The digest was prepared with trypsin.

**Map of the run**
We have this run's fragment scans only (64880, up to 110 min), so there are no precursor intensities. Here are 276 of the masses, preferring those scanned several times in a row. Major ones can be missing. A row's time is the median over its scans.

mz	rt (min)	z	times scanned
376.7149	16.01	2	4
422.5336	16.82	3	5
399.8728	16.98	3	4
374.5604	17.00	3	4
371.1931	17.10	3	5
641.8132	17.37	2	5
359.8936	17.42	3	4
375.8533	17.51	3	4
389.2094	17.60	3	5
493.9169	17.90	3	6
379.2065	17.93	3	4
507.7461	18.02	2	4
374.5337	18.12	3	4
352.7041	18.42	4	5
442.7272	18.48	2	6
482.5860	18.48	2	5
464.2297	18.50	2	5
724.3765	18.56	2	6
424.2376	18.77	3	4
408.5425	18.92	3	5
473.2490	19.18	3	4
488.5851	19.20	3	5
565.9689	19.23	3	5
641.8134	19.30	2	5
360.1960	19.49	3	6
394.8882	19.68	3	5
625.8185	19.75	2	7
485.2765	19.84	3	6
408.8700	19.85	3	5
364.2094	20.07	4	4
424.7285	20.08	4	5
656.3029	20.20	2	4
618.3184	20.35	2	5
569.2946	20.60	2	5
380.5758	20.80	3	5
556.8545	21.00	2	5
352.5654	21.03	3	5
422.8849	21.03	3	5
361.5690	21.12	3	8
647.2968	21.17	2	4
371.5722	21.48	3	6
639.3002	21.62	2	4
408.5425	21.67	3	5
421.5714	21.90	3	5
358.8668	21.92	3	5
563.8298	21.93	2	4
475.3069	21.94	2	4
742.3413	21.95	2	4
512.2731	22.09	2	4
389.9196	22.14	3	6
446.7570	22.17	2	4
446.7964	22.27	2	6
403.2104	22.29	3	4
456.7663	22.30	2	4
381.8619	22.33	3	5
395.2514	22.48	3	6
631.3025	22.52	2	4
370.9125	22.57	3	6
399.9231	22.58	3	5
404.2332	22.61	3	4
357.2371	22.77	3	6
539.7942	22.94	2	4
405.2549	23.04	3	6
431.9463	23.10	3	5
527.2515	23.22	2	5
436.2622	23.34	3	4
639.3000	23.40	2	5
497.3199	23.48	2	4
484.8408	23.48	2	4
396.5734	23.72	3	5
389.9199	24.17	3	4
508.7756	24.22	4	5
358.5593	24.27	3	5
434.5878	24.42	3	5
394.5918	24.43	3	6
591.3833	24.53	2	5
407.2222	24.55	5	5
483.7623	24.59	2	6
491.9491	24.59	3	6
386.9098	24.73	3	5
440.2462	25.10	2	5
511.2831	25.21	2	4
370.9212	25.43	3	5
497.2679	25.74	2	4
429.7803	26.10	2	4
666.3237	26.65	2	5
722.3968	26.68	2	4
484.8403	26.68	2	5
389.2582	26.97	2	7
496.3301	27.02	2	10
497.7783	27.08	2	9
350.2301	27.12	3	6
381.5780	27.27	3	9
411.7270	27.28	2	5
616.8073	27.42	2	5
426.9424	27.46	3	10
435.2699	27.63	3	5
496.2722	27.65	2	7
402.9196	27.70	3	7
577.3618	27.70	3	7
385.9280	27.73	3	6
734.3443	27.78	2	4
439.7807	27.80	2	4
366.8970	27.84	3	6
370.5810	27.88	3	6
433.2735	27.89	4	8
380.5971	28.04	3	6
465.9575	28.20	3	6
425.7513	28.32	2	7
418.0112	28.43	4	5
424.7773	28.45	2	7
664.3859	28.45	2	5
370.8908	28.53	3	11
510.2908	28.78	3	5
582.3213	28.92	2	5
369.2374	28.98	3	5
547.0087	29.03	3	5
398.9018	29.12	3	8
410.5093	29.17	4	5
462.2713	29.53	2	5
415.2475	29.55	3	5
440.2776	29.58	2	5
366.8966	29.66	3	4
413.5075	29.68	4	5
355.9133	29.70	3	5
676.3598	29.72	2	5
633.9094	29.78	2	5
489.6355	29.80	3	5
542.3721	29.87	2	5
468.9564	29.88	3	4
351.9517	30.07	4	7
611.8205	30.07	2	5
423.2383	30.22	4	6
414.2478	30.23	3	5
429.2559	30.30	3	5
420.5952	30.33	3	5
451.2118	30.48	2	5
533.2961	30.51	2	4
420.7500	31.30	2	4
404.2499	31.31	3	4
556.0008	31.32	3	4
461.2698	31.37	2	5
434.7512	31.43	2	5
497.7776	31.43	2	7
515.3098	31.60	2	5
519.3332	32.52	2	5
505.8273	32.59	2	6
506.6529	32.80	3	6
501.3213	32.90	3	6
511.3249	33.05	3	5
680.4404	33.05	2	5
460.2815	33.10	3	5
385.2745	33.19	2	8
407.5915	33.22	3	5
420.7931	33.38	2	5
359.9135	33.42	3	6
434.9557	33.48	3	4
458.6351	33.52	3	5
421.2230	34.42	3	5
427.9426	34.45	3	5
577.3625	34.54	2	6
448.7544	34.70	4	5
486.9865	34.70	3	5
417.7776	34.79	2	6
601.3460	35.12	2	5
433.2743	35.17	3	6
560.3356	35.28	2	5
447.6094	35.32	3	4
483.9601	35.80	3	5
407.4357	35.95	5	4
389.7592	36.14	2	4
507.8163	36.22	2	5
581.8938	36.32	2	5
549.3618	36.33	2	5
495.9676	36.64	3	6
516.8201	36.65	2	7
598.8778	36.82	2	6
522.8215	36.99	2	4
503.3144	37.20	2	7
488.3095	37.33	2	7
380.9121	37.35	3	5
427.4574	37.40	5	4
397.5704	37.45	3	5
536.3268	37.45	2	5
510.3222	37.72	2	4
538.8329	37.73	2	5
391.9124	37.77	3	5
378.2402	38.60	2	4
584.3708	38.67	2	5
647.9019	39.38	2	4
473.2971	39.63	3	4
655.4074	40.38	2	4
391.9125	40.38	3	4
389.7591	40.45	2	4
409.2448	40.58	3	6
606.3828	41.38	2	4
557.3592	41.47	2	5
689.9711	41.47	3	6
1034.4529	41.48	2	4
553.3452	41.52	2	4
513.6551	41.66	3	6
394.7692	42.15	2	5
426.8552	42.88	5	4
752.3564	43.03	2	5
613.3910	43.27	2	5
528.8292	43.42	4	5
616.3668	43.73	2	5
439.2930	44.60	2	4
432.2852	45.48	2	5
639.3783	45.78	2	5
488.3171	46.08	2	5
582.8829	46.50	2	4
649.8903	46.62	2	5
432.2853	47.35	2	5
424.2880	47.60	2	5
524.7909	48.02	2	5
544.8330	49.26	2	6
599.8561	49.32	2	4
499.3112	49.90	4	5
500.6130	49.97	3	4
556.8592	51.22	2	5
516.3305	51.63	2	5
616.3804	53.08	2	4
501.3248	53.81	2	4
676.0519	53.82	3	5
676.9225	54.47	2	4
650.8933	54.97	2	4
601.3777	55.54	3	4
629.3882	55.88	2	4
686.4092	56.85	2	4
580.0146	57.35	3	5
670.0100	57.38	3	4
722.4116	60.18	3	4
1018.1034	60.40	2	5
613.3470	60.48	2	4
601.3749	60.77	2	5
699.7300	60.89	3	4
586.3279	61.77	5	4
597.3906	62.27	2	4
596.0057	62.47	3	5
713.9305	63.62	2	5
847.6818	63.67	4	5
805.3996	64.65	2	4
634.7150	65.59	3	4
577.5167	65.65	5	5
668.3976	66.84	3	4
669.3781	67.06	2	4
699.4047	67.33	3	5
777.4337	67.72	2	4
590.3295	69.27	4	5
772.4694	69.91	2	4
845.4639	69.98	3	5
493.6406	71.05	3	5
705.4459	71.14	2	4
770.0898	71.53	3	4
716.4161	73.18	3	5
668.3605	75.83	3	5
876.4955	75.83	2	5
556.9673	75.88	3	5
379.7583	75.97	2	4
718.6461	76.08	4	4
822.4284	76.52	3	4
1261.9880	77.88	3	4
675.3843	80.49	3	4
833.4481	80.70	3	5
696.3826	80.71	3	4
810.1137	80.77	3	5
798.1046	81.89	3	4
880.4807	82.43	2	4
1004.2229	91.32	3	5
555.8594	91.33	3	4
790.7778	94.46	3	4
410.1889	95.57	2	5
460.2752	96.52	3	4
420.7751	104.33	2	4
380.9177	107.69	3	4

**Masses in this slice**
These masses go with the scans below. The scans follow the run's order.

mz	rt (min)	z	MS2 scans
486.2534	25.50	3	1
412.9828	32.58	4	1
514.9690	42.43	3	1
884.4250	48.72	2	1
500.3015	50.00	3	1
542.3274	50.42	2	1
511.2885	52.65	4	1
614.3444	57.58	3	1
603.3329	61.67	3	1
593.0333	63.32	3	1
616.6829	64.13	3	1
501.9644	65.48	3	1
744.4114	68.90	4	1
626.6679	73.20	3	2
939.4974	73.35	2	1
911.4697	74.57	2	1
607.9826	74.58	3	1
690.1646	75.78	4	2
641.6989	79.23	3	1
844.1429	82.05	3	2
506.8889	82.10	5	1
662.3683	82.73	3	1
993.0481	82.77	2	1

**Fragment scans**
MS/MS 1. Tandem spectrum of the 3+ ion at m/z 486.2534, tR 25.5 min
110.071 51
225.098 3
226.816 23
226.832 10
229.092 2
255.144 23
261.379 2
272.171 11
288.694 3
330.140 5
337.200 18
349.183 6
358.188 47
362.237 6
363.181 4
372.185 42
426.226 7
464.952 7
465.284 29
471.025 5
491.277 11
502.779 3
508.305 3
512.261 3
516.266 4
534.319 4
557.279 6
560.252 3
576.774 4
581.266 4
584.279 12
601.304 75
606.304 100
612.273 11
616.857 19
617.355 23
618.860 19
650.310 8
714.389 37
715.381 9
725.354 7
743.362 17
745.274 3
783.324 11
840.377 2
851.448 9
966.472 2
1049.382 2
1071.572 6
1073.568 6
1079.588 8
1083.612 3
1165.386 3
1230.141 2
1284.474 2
Peak labels: 272.171 = y2 +PR, 601.304 = y5 +NNT, 714.389 = y6 +I, 851.448 = y7 +H, 426.226 = y7^2+, 966.472 = y8 +D, 362.237 = b1 +(+304.21)-G, 491.277 = b2 +E, 606.304 = b3 +D, 743.362 = b4 +H, 372.185 = b4^2+, 255.144 = y2-NH3, 584.279 = y5-NH3, 349.183 = y6-NH3^2+, 725.354 = b4-H2O, 363.181 = b4-H2O^2+, 229.092 = int(NN), 330.140 = int(NNT), 110.071 = immonium H
Top candidate: (+304.21)-GEDHINNTPR (prob. 99%)

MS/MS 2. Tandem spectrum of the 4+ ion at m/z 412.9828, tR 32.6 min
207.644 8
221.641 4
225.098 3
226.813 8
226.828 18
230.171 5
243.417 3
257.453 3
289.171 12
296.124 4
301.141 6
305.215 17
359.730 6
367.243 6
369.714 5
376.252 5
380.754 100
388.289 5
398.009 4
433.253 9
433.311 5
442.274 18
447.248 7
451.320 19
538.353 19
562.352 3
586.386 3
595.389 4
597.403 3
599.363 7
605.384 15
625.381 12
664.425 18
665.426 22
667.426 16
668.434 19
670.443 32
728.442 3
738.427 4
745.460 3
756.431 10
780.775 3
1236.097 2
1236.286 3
Peak labels: 451.320 = y1 +K(+304.21), 538.353 = y2 +S, 625.381 = y3 +S, 442.274 = b1 +(+304.21)-H, 221.641 = b1^2+, 756.431 = b4 +LNS, 447.248 = b5^2+ +H, 433.311 = y1-H2O, 738.427 = b4-H2O, 369.714 = b4-H2O^2+, 305.215 = whole tag
Top candidate: (+304.21)-HLNSHMSSK(+304.21) (prob. 99%)

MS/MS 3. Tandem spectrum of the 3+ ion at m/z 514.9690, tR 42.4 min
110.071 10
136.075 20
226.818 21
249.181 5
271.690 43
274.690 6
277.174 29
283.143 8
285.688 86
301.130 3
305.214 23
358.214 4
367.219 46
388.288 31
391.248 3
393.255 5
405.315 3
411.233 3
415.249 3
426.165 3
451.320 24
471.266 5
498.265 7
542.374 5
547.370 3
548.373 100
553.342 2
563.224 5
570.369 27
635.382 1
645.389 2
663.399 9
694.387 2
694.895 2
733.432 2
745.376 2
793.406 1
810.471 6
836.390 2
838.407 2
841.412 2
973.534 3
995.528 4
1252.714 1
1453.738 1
Peak labels: 451.320 = y1 +K(+304.21), 548.373 = y2 +P, 274.690 = y2^2+, 663.399 = y3 +D, 810.471 = y4 +F, 973.534 = y5 +Y, 570.369 = b2 +K(+304.21)H, 285.688 = b2^2+, 733.432 = b3 +Y, 367.219 = b3^2+, 995.528 = b5 +FD, 498.265 = b5^2+, 645.389 = y3-H2O, 553.342 = b2-NH3, 277.174 = b2-NH3^2+, 358.214 = b3-H2O^2+, 405.315 = a1, 542.374 = a2, 301.130 = int(HY), 426.165 = int(YFD), 563.224 = int(HYFD), 110.071 = immonium H, 136.075 = immonium Y, 305.214 = whole tag
Top candidate: K(+304.21)HYFDPK(+304.21) (prob. 40%); or (+304.21)-KHYFDPK(+304.21) (prob. 35%)

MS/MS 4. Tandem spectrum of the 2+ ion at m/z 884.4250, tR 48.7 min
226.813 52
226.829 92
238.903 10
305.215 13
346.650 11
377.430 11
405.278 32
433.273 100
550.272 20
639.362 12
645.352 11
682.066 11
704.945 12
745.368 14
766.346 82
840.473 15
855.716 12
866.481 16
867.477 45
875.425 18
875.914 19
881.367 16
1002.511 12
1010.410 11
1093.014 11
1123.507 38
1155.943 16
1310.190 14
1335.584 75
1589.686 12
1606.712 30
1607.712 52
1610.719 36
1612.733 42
Peak labels: 550.272 = y5, 766.346 = y7 +SE, 881.367 = y8 +D, 1010.410 = y9 +E, 1123.507 = y10 +I, 1335.584 = y12 +PD, 433.273 = b1 +(+304.21)-Q, 645.352 = b3 +PD, 1002.511 = b6 +IED, 405.278 = a1, 875.425 = parent-H2O^2+, 875.914 = parent-NH3^2+, 305.215 = whole tag
Top candidate: (+304.21)-QPDIEDSEGFNGR (prob. 90%)

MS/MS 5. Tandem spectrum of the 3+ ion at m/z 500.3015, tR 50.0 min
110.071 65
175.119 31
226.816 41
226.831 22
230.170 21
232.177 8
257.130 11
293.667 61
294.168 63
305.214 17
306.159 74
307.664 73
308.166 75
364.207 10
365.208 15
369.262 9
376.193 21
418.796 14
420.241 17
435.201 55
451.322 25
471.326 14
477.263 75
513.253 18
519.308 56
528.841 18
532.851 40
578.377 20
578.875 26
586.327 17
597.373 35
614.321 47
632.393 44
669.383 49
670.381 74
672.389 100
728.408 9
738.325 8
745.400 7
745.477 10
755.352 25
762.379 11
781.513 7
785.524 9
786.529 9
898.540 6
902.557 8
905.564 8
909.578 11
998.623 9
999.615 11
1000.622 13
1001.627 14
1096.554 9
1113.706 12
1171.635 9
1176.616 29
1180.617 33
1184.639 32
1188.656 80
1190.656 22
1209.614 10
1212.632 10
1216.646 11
Peak labels: 175.119 = y1 +R, 306.159 = y2 +M, 435.201 = y3 +E, 762.379 = y6 +VID, 369.262 = b1^2+ +(+304.21)-K(+304.21), 418.796 = b2^2+ +V, 532.851 = b4^2+ +ID, 597.373 = b5^2+ +E, 305.214 = whole tag
Top candidate: (+304.21)-K(+304.21)VIDEMR (prob. 75%); or (+304.21)-K(+304.21)VLDEMR (prob. 15%)
Likely also present: (+304.21)-VDLLNQHSNR, charge 3, m/z 500.61; its peaks: 376.193 = y3, 513.253 = y4, 519.308 = b2, 632.393 = b3, 745.477 = b4, 755.352 = y6, 1096.554 = y9

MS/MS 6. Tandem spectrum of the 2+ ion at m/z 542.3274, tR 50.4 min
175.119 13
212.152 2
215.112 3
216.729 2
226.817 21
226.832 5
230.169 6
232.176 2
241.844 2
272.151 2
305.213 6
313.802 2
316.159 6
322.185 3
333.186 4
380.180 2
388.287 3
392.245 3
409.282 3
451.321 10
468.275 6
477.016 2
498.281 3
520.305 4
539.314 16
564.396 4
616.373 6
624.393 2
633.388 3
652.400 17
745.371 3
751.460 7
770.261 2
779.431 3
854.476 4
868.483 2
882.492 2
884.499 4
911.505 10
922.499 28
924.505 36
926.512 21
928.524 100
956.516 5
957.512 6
Peak labels: 175.119 = y1 +R, 333.186 = y3 +TG, 616.373 = y6 +AIV, 468.275 = b1 +(+304.21)-Y, 539.314 = b2 +A, 652.400 = b3 +I, 751.460 = b4 +V, 215.112 = y2-NH3, 316.159 = y3-NH3, 624.393 = a3, 305.213 = whole tag
Top candidate: (+304.21)-YAIVTGR (prob. 90%)

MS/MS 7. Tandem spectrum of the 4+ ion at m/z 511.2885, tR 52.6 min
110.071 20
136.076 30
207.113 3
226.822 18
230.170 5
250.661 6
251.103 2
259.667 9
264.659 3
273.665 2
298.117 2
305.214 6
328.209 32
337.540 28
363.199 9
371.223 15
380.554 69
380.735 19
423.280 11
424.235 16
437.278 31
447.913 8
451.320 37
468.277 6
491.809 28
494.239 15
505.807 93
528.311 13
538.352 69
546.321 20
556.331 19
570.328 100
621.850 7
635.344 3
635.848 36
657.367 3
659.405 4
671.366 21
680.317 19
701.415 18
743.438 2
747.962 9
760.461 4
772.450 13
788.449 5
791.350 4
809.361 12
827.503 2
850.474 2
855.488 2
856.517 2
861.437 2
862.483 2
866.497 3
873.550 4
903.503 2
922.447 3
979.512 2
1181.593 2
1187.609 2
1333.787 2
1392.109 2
Peak labels: 451.320 = y1 +K(+304.21), 538.352 = y2 +S, 701.415 = y3 +Y, 772.450 = y4 +A, 760.461 = b4, 380.735 = b4^2+, 873.550 = b5 +L, 437.278 = b5^2+, 505.807 = b6^2+ +H, 337.540 = b6^3+, 570.328 = b7^2+ +E, 380.554 = b7^3+, 635.848 = b8^2+ +M, 424.235 = b8^3+, 671.366 = b9^2+ +A, 447.913 = b9^3+, 743.438 = b4-NH3, 856.517 = b5-NH3, 251.103 = int(YS), 110.071 = immonium H, 136.076 = immonium Y, 305.214 = whole tag
Top candidate: (+304.21)-IRGELHEMAYSK(+304.21) (prob. 99%)

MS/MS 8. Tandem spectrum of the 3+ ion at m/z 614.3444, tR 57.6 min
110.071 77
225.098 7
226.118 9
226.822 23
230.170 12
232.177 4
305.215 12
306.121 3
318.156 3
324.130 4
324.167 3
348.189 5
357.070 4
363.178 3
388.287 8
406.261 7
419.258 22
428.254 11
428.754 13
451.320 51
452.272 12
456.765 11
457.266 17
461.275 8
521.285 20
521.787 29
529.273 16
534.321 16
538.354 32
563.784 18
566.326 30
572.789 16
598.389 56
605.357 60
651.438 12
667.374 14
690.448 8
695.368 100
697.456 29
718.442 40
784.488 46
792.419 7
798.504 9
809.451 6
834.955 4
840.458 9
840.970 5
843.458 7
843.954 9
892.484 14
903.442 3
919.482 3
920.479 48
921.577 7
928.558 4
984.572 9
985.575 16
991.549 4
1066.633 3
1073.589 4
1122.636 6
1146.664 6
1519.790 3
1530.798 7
Peak labels: 451.320 = y1 +K(+304.21), 598.389 = y2 +F, 697.456 = y3 +V, 784.488 = y4 +S, 461.275 = y5^2+ +H, 1146.664 = y7 +PQ, 419.258 = b1 +(+304.21)-N, 566.326 = b2 +F, 695.368 = b3 +E, 792.419 = b4 +P, 920.479 = b5 +Q, 529.273 = b6^2+ +H, 572.789 = b7^2+ +S, 452.272 = y5-H2O^2+, 563.784 = b7-H2O^2+, 667.374 = a3, 892.484 = a5, 225.098 = int(HS), 226.118 = int(PQ), 324.167 = int(HSV), 363.178 = int(PQH), 110.071 = immonium H, 305.215 = whole tag
Top candidate: (+304.21)-NFEPQHSVFK(+304.21) (prob. 99%)
Likely also present: (+304.21)-TQAIHGEFLSK(+304.21), charge 3, m/z 613.69; its peaks: 534.321 = b2, 538.354 = y2, 605.357 = b3, 651.438 = y3, 718.442 = b4, 798.504 = y4, 984.572 = y6

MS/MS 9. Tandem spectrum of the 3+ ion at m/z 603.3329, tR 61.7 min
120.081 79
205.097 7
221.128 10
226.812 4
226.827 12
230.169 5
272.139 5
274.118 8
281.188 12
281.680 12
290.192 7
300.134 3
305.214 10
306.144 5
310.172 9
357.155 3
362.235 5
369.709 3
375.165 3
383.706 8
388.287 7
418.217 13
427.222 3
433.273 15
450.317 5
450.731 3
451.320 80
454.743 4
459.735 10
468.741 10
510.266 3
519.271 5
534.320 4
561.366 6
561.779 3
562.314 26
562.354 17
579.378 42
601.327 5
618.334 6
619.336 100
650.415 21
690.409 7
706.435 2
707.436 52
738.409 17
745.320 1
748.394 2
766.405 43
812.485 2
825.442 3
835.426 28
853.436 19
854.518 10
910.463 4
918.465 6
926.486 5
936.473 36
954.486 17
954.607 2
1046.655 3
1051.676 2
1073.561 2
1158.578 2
Peak labels: 451.320 = y1 +K(+304.21), 579.378 = y2 +Q, 290.192 = y2^2+, 650.415 = y3 +A, 707.436 = y4 +G, 362.235 = b1 +(+304.21)-G, 433.273 = b2 +A, 562.314 = b3 +E, 619.336 = b4 +G, 766.405 = b5 +F, 853.436 = b6 +S, 954.486 = b7 +T, 1158.578 = b9 +FG, 561.366 = y2-H2O, 562.354 = y2-NH3, 281.680 = y2-NH3^2+, 690.409 = y4-NH3, 601.327 = b4-H2O, 748.394 = b5-H2O, 835.426 = b6-H2O, 936.473 = b7-H2O, 534.320 = a3, 738.409 = a5, 825.442 = a6, 926.486 = a7, 205.097 = int(GF), 306.144 = int(TFG), 120.081 = immonium F, 305.214 = whole tag
Top candidate: (+304.21)-GAEGFSTFGAQK(+304.21) (prob. 99%)

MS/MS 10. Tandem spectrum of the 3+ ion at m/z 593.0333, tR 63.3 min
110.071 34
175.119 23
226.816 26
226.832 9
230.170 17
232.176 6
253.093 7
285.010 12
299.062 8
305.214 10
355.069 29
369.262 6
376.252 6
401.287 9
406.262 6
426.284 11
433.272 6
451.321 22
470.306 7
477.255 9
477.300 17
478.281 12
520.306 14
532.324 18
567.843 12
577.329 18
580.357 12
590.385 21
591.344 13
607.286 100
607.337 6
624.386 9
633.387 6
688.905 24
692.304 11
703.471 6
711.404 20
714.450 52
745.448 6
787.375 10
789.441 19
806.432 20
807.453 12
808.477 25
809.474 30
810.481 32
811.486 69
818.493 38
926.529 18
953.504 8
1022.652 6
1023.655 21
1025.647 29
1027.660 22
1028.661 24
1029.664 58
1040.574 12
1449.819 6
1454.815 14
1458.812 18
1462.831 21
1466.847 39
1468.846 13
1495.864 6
Peak labels: 175.119 = y1 +R, 401.287 = y3 +LI, 714.450 = y6 +ALE, 926.529 = y8 +PD, 1040.574 = y9 +N, 369.262 = b1^2+ +(+304.21)-K(+304.21), 426.284 = b2^2+ +N, 532.324 = b4^2+ +PD, 567.843 = b5^2+ +A, 624.386 = b6^2+ +L, 688.905 = b7^2+ +E, 745.448 = b8^2+ +L, 305.214 = whole tag
Top candidate: (+304.21)-K(+304.21)NPDALELIR (prob. 99%)

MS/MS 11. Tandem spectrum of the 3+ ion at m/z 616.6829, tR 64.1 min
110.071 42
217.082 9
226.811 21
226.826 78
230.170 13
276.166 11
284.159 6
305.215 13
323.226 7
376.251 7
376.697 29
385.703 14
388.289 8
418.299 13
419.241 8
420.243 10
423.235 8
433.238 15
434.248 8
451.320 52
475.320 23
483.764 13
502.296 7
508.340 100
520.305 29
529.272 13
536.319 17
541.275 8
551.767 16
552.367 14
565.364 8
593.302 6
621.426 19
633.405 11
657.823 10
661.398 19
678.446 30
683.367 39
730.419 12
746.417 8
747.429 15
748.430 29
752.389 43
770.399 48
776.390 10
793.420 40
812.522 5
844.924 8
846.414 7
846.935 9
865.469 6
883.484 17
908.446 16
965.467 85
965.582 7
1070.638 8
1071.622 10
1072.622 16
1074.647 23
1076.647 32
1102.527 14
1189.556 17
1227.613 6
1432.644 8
Peak labels: 451.320 = y1 +K(+304.21), 508.340 = y2 +G, 621.426 = y3 +L, 678.446 = y4 +G, 376.251 = b1 +(+304.21)-A, 520.305 = b3 +GS, 683.367 = b4 +Y, 770.399 = b5 +S, 883.484 = b6 +L, 1227.613 = b10, 502.296 = b3-H2O, 752.389 = b5-H2O, 865.469 = b6-H2O, 305.215 = whole tag
Top candidate: (+304.21)-AGSYSLTDAGLGK(+304.21) (prob. 99%)
Likely also present: (+304.21)-LGWSHGDQEIFTR, charge 3, m/z 617.32; its peaks: 276.166 = y2, 423.235 = y3, 475.320 = b2, 536.319 = y4, 661.398 = b3, 748.430 = b4, 793.420 = y6, 908.446 = y7, 965.467 = y8, 1102.527 = y9, 1189.556 = y10

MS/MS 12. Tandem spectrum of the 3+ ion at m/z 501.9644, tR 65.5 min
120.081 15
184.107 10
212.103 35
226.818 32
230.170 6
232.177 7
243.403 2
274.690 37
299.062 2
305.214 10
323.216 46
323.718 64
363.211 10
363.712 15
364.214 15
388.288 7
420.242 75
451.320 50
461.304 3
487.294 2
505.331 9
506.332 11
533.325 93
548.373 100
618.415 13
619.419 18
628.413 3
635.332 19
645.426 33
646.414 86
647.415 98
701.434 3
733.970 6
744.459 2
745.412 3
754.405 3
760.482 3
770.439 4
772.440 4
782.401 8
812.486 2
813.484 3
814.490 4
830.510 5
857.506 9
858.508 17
Peak labels: no ion series assigned
Top candidate: no peptide assigned

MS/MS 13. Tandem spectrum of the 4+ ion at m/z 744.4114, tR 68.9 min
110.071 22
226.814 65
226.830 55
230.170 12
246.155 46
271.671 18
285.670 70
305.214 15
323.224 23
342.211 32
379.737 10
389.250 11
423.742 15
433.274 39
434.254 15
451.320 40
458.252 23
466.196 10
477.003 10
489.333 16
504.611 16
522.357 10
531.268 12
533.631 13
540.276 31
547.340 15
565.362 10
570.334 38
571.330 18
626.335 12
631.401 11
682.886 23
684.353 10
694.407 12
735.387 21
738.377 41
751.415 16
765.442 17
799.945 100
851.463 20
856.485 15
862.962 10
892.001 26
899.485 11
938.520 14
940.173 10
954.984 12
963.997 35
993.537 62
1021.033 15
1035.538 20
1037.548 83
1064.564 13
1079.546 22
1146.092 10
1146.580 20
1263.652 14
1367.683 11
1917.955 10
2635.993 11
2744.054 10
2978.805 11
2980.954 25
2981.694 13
Peak labels: 389.250 = y3 +TLR, 682.886 = y9^2+, 751.415 = y10^2+ +H, 799.945 = y11^2+ +P, 533.631 = y11^3+, 856.485 = y12^2+ +I, 571.330 = y12^3+, 892.001 = y13^2+ +A, 738.377 = b5, 851.463 = b6 +I, 1079.546 = b9 +GNG, 1263.652 = b11 +IA, 110.071 = immonium H, 305.214 = whole tag
Top candidate: (+304.21)-MGSTGIGNGIAIPHGK(+304.21)LEEDTLR (prob. 90%)

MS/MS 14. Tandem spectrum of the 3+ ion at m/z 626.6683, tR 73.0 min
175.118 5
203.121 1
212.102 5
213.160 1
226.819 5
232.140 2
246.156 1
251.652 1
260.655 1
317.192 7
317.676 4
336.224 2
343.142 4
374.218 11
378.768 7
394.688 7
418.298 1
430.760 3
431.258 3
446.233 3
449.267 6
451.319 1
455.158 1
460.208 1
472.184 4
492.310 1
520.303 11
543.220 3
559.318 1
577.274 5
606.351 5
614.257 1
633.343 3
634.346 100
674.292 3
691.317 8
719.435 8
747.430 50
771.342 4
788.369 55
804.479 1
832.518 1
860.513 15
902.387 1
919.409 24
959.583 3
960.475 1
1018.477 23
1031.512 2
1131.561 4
Peak labels: 175.118 = y1 +R, 246.156 = y2 +A, 317.192 = y3 +A, 446.233 = y4 +E, 577.274 = y5 +M, 691.317 = y6 +N, 788.369 = y7 +P, 394.688 = y7^2+, 919.409 = y8 +M, 460.208 = y8^2+, 1018.477 = y9 +V, 1131.561 = y10 +L, 449.267 = b2 +(+304.21)-GS, 520.303 = b3 +A, 634.346 = b4 +N, 747.430 = b5 +I, 860.513 = b6 +L, 959.583 = b7 +V, 674.292 = y6-NH3, 771.342 = y7-NH3, 902.387 = y8-NH3, 431.258 = b2-H2O, 492.310 = a3, 606.351 = a4, 719.435 = a5, 832.518 = a6, 212.102 = int(PN), 213.160 = int(LV), 343.142 = int(MPN), 472.184 = int(PNME), 543.220 = int(PNMEA), 614.257 = int(PNMEAA)
Top candidate: (+304.21)-GSANILVMPNMEAAR (prob. 99%)

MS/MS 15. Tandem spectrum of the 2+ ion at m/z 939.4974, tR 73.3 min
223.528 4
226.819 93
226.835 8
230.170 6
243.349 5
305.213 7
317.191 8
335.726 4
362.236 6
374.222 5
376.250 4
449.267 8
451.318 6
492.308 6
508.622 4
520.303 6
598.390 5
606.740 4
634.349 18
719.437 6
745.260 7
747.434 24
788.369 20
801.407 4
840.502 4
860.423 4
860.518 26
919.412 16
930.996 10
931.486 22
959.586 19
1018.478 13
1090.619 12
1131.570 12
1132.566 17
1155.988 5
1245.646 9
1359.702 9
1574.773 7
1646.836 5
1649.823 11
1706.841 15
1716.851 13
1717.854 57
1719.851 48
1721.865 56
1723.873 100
Same neutral mass as scan 14, in a different charge state and at about the same time. Shared peaks include that scan's b5, b6, b7, y3, y7, y8, y9 and y10.
Peak labels: 317.191 = y3 +AAR, 788.369 = y7, 919.412 = y8 +M, 1018.478 = y9 +V, 1131.570 = y10 +L, 362.236 = b1 +(+304.21)-G, 449.267 = b2 +S, 520.303 = b3 +A, 634.349 = b4 +N, 747.434 = b5 +I, 860.518 = b6 +L, 959.586 = b7 +V, 1090.619 = b8 +M, 492.308 = a3, 719.437 = a5, 930.996 = parent-NH3^2+, 305.213 = whole tag
Top candidate: (+304.21)-GSANILVMPNMEAAR (prob. 99%)

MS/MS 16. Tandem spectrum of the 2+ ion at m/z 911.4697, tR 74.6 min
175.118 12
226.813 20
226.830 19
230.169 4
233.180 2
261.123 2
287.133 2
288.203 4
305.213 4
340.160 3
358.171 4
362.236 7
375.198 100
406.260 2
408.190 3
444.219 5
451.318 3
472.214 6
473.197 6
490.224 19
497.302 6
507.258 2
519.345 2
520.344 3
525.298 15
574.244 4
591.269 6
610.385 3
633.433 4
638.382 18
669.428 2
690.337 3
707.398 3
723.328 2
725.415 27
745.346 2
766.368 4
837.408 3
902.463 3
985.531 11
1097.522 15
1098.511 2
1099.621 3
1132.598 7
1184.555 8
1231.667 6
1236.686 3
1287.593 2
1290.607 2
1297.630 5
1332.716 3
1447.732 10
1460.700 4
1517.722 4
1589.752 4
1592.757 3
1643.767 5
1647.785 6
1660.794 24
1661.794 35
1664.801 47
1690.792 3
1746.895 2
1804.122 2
Peak labels: 175.118 = y1 +R, 375.198 = y3 +AE, 490.224 = y4 +N(+0.98), 591.269 = y5 +T, 690.337 = y6 +V, 837.408 = y7 +F, 1097.522 = y9 +PY, 1184.555 = y10 +S, 1297.630 = y11 +L, 1460.700 = y12 +Y, 362.236 = b1 +(+304.21)-G, 525.298 = b2 +Y, 638.382 = b3 +L, 725.415 = b4 +S, 985.531 = b6 +PY, 1132.598 = b7 +F, 1231.667 = b8 +V, 1332.716 = b9 +T, 1447.732 = b10 +N(+0.98), 287.133 = y2-NH3, 358.171 = y3-NH3, 472.214 = y4-H2O, 473.197 = y4-NH3, 574.244 = y5-NH3, 707.398 = b4-H2O, 497.302 = a2, 610.385 = a3, 902.463 = parent-H2O^2+, 261.123 = int(PY), 408.190 = int(PYF), 507.258 = int(PYFV), 723.328 = int(PYFVTN(+0.98)), 305.213 = whole tag
Top candidate: (+304.21)-GYLSPYFVTN(+0.98)AER (prob. 99%)

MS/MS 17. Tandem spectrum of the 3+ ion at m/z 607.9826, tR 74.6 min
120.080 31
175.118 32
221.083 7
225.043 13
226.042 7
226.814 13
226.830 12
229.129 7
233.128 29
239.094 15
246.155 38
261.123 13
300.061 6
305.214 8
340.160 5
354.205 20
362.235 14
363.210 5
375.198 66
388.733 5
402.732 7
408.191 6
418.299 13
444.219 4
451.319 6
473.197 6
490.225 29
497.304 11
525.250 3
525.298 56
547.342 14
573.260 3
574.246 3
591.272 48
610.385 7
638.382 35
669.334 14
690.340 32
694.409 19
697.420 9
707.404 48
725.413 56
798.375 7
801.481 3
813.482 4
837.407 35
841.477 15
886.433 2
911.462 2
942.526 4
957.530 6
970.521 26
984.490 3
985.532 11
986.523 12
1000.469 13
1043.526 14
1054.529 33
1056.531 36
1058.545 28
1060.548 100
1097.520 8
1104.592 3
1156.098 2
The same neutral mass as scan 16, at another charge and at about the same time. Recurring here: scan 16's b6, y1, y3, y4, y5, y6, y7 and y9.
Peak labels: 175.118 = y1 +R, 375.198 = y3 +AE, 490.225 = y4 +N(+0.98), 591.272 = y5 +T, 690.340 = y6 +V, 837.407 = y7 +F, 1000.469 = y8 +Y, 1097.520 = y9 +P, 362.235 = b1 +(+304.21)-G, 525.298 = b2 +Y, 638.382 = b3 +L, 725.413 = b4 +S, 985.532 = b6 +PY, 473.197 = y4-NH3, 573.260 = y5-H2O, 574.246 = y5-NH3, 707.404 = b4-H2O, 497.304 = a2, 610.385 = a3, 697.420 = a4, 957.530 = a6, 911.462 = parent^2+, 233.128 = int(PY-CO), 261.123 = int(PY), 408.191 = int(PYF), 120.080 = immonium F, 305.214 = whole tag
Top candidate: (+304.21)-GYLSPYFVTN(+0.98)AER (prob. 95%); or (+304.21)-GYLSPYFVTN(+0.98)EAR (prob. 5%)

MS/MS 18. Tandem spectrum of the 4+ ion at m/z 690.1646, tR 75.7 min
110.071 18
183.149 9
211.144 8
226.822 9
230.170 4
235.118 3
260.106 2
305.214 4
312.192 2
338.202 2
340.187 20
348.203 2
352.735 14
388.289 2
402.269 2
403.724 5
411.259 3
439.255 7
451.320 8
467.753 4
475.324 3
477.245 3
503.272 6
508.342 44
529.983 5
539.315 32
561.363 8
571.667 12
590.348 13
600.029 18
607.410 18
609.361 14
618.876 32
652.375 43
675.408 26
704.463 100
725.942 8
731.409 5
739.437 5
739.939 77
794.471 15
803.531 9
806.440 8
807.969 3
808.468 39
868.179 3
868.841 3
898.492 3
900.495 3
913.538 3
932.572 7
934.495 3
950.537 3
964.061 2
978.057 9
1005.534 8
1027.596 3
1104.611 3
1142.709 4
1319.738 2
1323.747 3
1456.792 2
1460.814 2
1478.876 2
Peak labels: 451.320 = y1 +K(+304.21), 508.342 = y2 +G, 607.410 = y3 +V, 704.463 = y4 +P, 352.735 = y4^2+, 803.531 = y5 +V, 402.269 = y5^2+, 932.572 = y6 +E, 1142.709 = y8 +PI, 475.324 = b2 +(+304.21)-GL, 590.348 = b3 +D, 561.363 = b5^2+ +VK(+304.21), 618.876 = b6^2+ +D, 1478.876 = b8 +LE, 739.939 = b8^2+, 808.468 = b9^2+ +H, 539.315 = b9^3+, 571.667 = b10^3+ +P, 913.538 = b11^2+ +I, 609.361 = b11^3+, 978.057 = b12^2+ +E, 652.375 = b12^3+, 1027.596 = b13^2+ +V, 183.149 = int(PI-CO), 211.144 = int(PI), 235.118 = int(HP), 340.187 = int(PIE), 348.203 = int(HPI), 439.255 = int(PIEV), 477.245 = int(LEHP), 110.071 = immonium H, 305.214 = whole tag
Top candidate: (+304.21)-GLDVK(+304.21)DLEHPIEVPVGK(+304.21) (prob. 99%)

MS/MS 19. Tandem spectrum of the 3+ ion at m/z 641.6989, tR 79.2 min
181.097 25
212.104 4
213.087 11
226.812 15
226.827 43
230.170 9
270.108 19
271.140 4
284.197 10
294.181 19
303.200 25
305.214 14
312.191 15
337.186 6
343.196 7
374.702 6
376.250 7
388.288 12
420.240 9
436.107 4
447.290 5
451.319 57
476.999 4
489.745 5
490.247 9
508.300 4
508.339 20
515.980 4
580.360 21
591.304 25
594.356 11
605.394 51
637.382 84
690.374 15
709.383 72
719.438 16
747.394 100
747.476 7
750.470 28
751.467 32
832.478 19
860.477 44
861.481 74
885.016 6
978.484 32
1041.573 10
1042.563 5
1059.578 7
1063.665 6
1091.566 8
Peak labels: 451.319 = y1 +K(+304.21), 508.339 = y2 +G, 605.394 = y3 +P, 303.200 = y3^2+, 719.438 = y4 +N, 376.250 = b1 +(+304.21)-A, 447.290 = b2 +A, 594.356 = b3 +F, 709.383 = b4 +D, 978.484 = b7 +PDG, 1091.566 = b8 +L, 270.108 = int(PDG), 284.197 = int(GLL), 305.214 = whole tag
Top candidate: (+304.21)-AAFDPDGLLNPGK(+304.21) (prob. 99%)
Likely also present: (+304.21)-DNGVGIPTILGEK(+304.21), charge 3, m/z 641.05; its peaks: 580.360 = y2, 591.304 = b3, 637.382 = y3, 690.374 = b4, 747.394 = b5, 750.470 = y4, 860.477 = b6

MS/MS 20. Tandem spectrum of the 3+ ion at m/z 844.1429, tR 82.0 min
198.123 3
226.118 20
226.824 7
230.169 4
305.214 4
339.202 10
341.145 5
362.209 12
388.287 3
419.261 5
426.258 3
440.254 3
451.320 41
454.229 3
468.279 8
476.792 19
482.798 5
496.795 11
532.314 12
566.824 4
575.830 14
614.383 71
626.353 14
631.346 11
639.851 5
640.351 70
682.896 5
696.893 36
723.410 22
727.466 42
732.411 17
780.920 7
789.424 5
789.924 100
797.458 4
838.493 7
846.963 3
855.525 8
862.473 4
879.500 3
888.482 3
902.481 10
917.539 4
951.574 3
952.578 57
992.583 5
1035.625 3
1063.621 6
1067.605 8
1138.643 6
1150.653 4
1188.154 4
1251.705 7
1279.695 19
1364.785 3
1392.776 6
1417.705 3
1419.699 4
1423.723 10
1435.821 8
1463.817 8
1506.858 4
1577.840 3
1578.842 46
Peak labels: 451.320 = y1 +K(+304.21), 614.383 = y2 +Y, 727.466 = y3 +L, 855.525 = y4 +Q, 952.578 = y5 +P, 476.792 = y5^2+, 1067.605 = y6 +D, 1138.643 = y7 +A, 723.410 = b3 +(+304.21)-RFD, 362.209 = b3^2+, 879.500 = b5 +GV, 440.254 = b5^2+, 992.583 = b6 +L, 496.795 = b6^2+, 1063.621 = b7 +A, 532.314 = b7^2+, 1150.653 = b8 +S, 575.830 = b8^2+, 1279.695 = b9 +E, 640.351 = b9^2+, 1392.776 = b10 +L, 696.893 = b10^2+, 1463.817 = b11 +A, 732.411 = b11^2+, 1578.842 = b12 +D, 789.924 = b12^2+, 902.481 = b14^2+ +PQ, 838.493 = y4-NH3, 468.279 = y5-NH3^2+, 862.473 = b5-NH3, 566.824 = b8-H2O^2+, 631.346 = b9-H2O^2+, 780.920 = b12-H2O^2+, 1035.625 = a7, 1251.705 = a9, 1364.785 = a10, 1435.821 = a11, 198.123 = int(PQ-CO), 226.118 = int(PQ), 339.202 = int(PQL), 341.145 = int(DPQ), 454.229 = int(DPQL), 305.214 = whole tag
Top candidate: (+304.21)-RFDGVLASELADPQLYK(+304.21) (prob. 99%)

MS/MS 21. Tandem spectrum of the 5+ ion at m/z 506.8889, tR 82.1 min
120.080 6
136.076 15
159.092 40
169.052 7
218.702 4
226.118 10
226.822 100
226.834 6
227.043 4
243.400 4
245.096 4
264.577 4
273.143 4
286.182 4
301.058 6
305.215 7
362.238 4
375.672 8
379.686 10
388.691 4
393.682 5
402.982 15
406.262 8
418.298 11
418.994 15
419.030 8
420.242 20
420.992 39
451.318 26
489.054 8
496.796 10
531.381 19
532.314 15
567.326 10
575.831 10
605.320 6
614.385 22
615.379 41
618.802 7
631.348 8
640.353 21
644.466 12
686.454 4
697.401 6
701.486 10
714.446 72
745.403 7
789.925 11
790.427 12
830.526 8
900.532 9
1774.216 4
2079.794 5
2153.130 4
Same neutral mass as scan 20, at another charge and at about the same time. The peaks in common include that scan's b6^2+, b7^2+, b8^2+, b9^2+, b12^2+, y1 and y2.
Peak labels: 451.318 = y1 +K(+304.21), 614.385 = y2 +Y, 496.796 = b6^2+, 532.314 = b7^2+ +A, 575.831 = b8^2+ +S, 640.353 = b9^2+ +E, 789.925 = b12^2+ +LAD, 631.348 = b9-H2O^2+, 120.080 = immonium F, 136.076 = immonium Y, 305.215 = whole tag, 790.427 = b12^2+ 13C
Top candidate: (+304.21)-RFDGVLASELADPQLYK(+304.21) (prob. 90%)

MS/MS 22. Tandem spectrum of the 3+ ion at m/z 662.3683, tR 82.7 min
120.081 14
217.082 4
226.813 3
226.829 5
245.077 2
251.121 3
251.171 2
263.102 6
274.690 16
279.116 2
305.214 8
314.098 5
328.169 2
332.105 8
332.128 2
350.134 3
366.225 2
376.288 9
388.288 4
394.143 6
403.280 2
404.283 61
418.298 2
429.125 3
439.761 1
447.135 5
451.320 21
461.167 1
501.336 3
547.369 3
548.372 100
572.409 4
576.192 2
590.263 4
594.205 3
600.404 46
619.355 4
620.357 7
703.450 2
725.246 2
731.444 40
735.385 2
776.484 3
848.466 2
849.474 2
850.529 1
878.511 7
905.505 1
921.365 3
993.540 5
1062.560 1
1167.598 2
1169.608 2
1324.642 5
Peak labels: 451.320 = y1 +K(+304.21), 548.372 = y2 +P, 274.690 = y2^2+, 776.484 = y4 +DL, 404.283 = b1 +(+304.21)-V, 501.336 = b2 +P, 600.404 = b3 +V, 731.444 = b4 +M, 878.511 = b5 +F, 993.540 = b6 +D, 1324.642 = b9 +SED, 1062.560 = b7-H2O, 376.288 = a1, 572.409 = a3, 703.450 = a4, 217.082 = int(SE), 245.077 = int(ED), 251.121 = int(MF-CO), 263.102 = int(FD), 279.116 = int(MF), 328.169 = int(PVM), 350.134 = int(FDS), 394.143 = int(MFD), 447.135 = int(DSED), 590.263 = int(PVMFD), 120.081 = immonium F, 305.214 = whole tag
Top candidate: (+304.21)-VPVMFDSEDLPK(+304.21) (prob. 99%)

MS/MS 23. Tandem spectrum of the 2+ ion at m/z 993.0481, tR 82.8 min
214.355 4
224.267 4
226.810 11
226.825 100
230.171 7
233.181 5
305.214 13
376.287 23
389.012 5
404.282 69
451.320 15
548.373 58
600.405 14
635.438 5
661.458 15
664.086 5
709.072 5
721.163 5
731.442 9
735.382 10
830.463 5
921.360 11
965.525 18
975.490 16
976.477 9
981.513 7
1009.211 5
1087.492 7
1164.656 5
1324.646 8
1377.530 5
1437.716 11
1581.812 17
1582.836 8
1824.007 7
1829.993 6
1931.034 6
Same neutral mass as scan 22, at another charge and at about the same time. The peaks in common include scan 22's b1, b3, b4, b9, y1 and y2.
Peak labels: 451.320 = y1 +K(+304.21), 548.373 = y2 +P, 661.458 = y3 +L, 1581.812 = y11, 404.282 = b1 +(+304.21)-V, 600.405 = b3 +PV, 731.442 = b4 +M, 1324.646 = b9, 1437.716 = b10 +L, 376.287 = a1, 305.214 = whole tag
Top candidate: (+304.21)-VPVMFDSEDLPK(+304.21) (prob. 99%)

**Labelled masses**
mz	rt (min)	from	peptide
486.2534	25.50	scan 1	(+304.21)-GEDHINNTPR
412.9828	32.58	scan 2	(+304.21)-HLNSHMSSK(+304.21)
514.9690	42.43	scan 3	K(+304.21)HYFDPK(+304.21) (only a guess)
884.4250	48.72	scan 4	(+304.21)-QPDIEDSEGFNGR
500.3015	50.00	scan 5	(+304.21)-K(+304.21)VIDEMR (I or L uncertain)
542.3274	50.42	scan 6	(+304.21)-YAIVTGR
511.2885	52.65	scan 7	(+304.21)-IRGELHEMAYSK(+304.21)
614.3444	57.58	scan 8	(+304.21)-NFEPQHSVFK(+304.21)
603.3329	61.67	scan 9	(+304.21)-GAEGFSTFGAQK(+304.21)
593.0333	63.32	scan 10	(+304.21)-K(+304.21)NPDALELIR
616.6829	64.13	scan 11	(+304.21)-AGSYSLTDAGLGK(+304.21)
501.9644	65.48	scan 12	no label
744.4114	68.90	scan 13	(+304.21)-MGSTGIGNGIAIPHGK(+304.21)LEEDTLR
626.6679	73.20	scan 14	(+304.21)-GSANILVMPNMEAAR
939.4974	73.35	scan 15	(+304.21)-GSANILVMPNMEAAR
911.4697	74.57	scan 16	(+304.21)-GYLSPYFVTN(+0.98)AER
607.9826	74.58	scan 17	(+304.21)-GYLSPYFVTN(+0.98)AER
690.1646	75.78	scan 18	(+304.21)-GLDVK(+304.21)DLEHPIEVPVGK(+304.21)
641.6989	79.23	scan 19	(+304.21)-AAFDPDGLLNPGK(+304.21)
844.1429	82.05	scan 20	(+304.21)-RFDGVLASELADPQLYK(+304.21)
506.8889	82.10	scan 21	(+304.21)-RFDGVLASELADPQLYK(+304.21)
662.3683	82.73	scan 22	(+304.21)-VPVMFDSEDLPK(+304.21)
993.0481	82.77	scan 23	(+304.21)-VPVMFDSEDLPK(+304.21)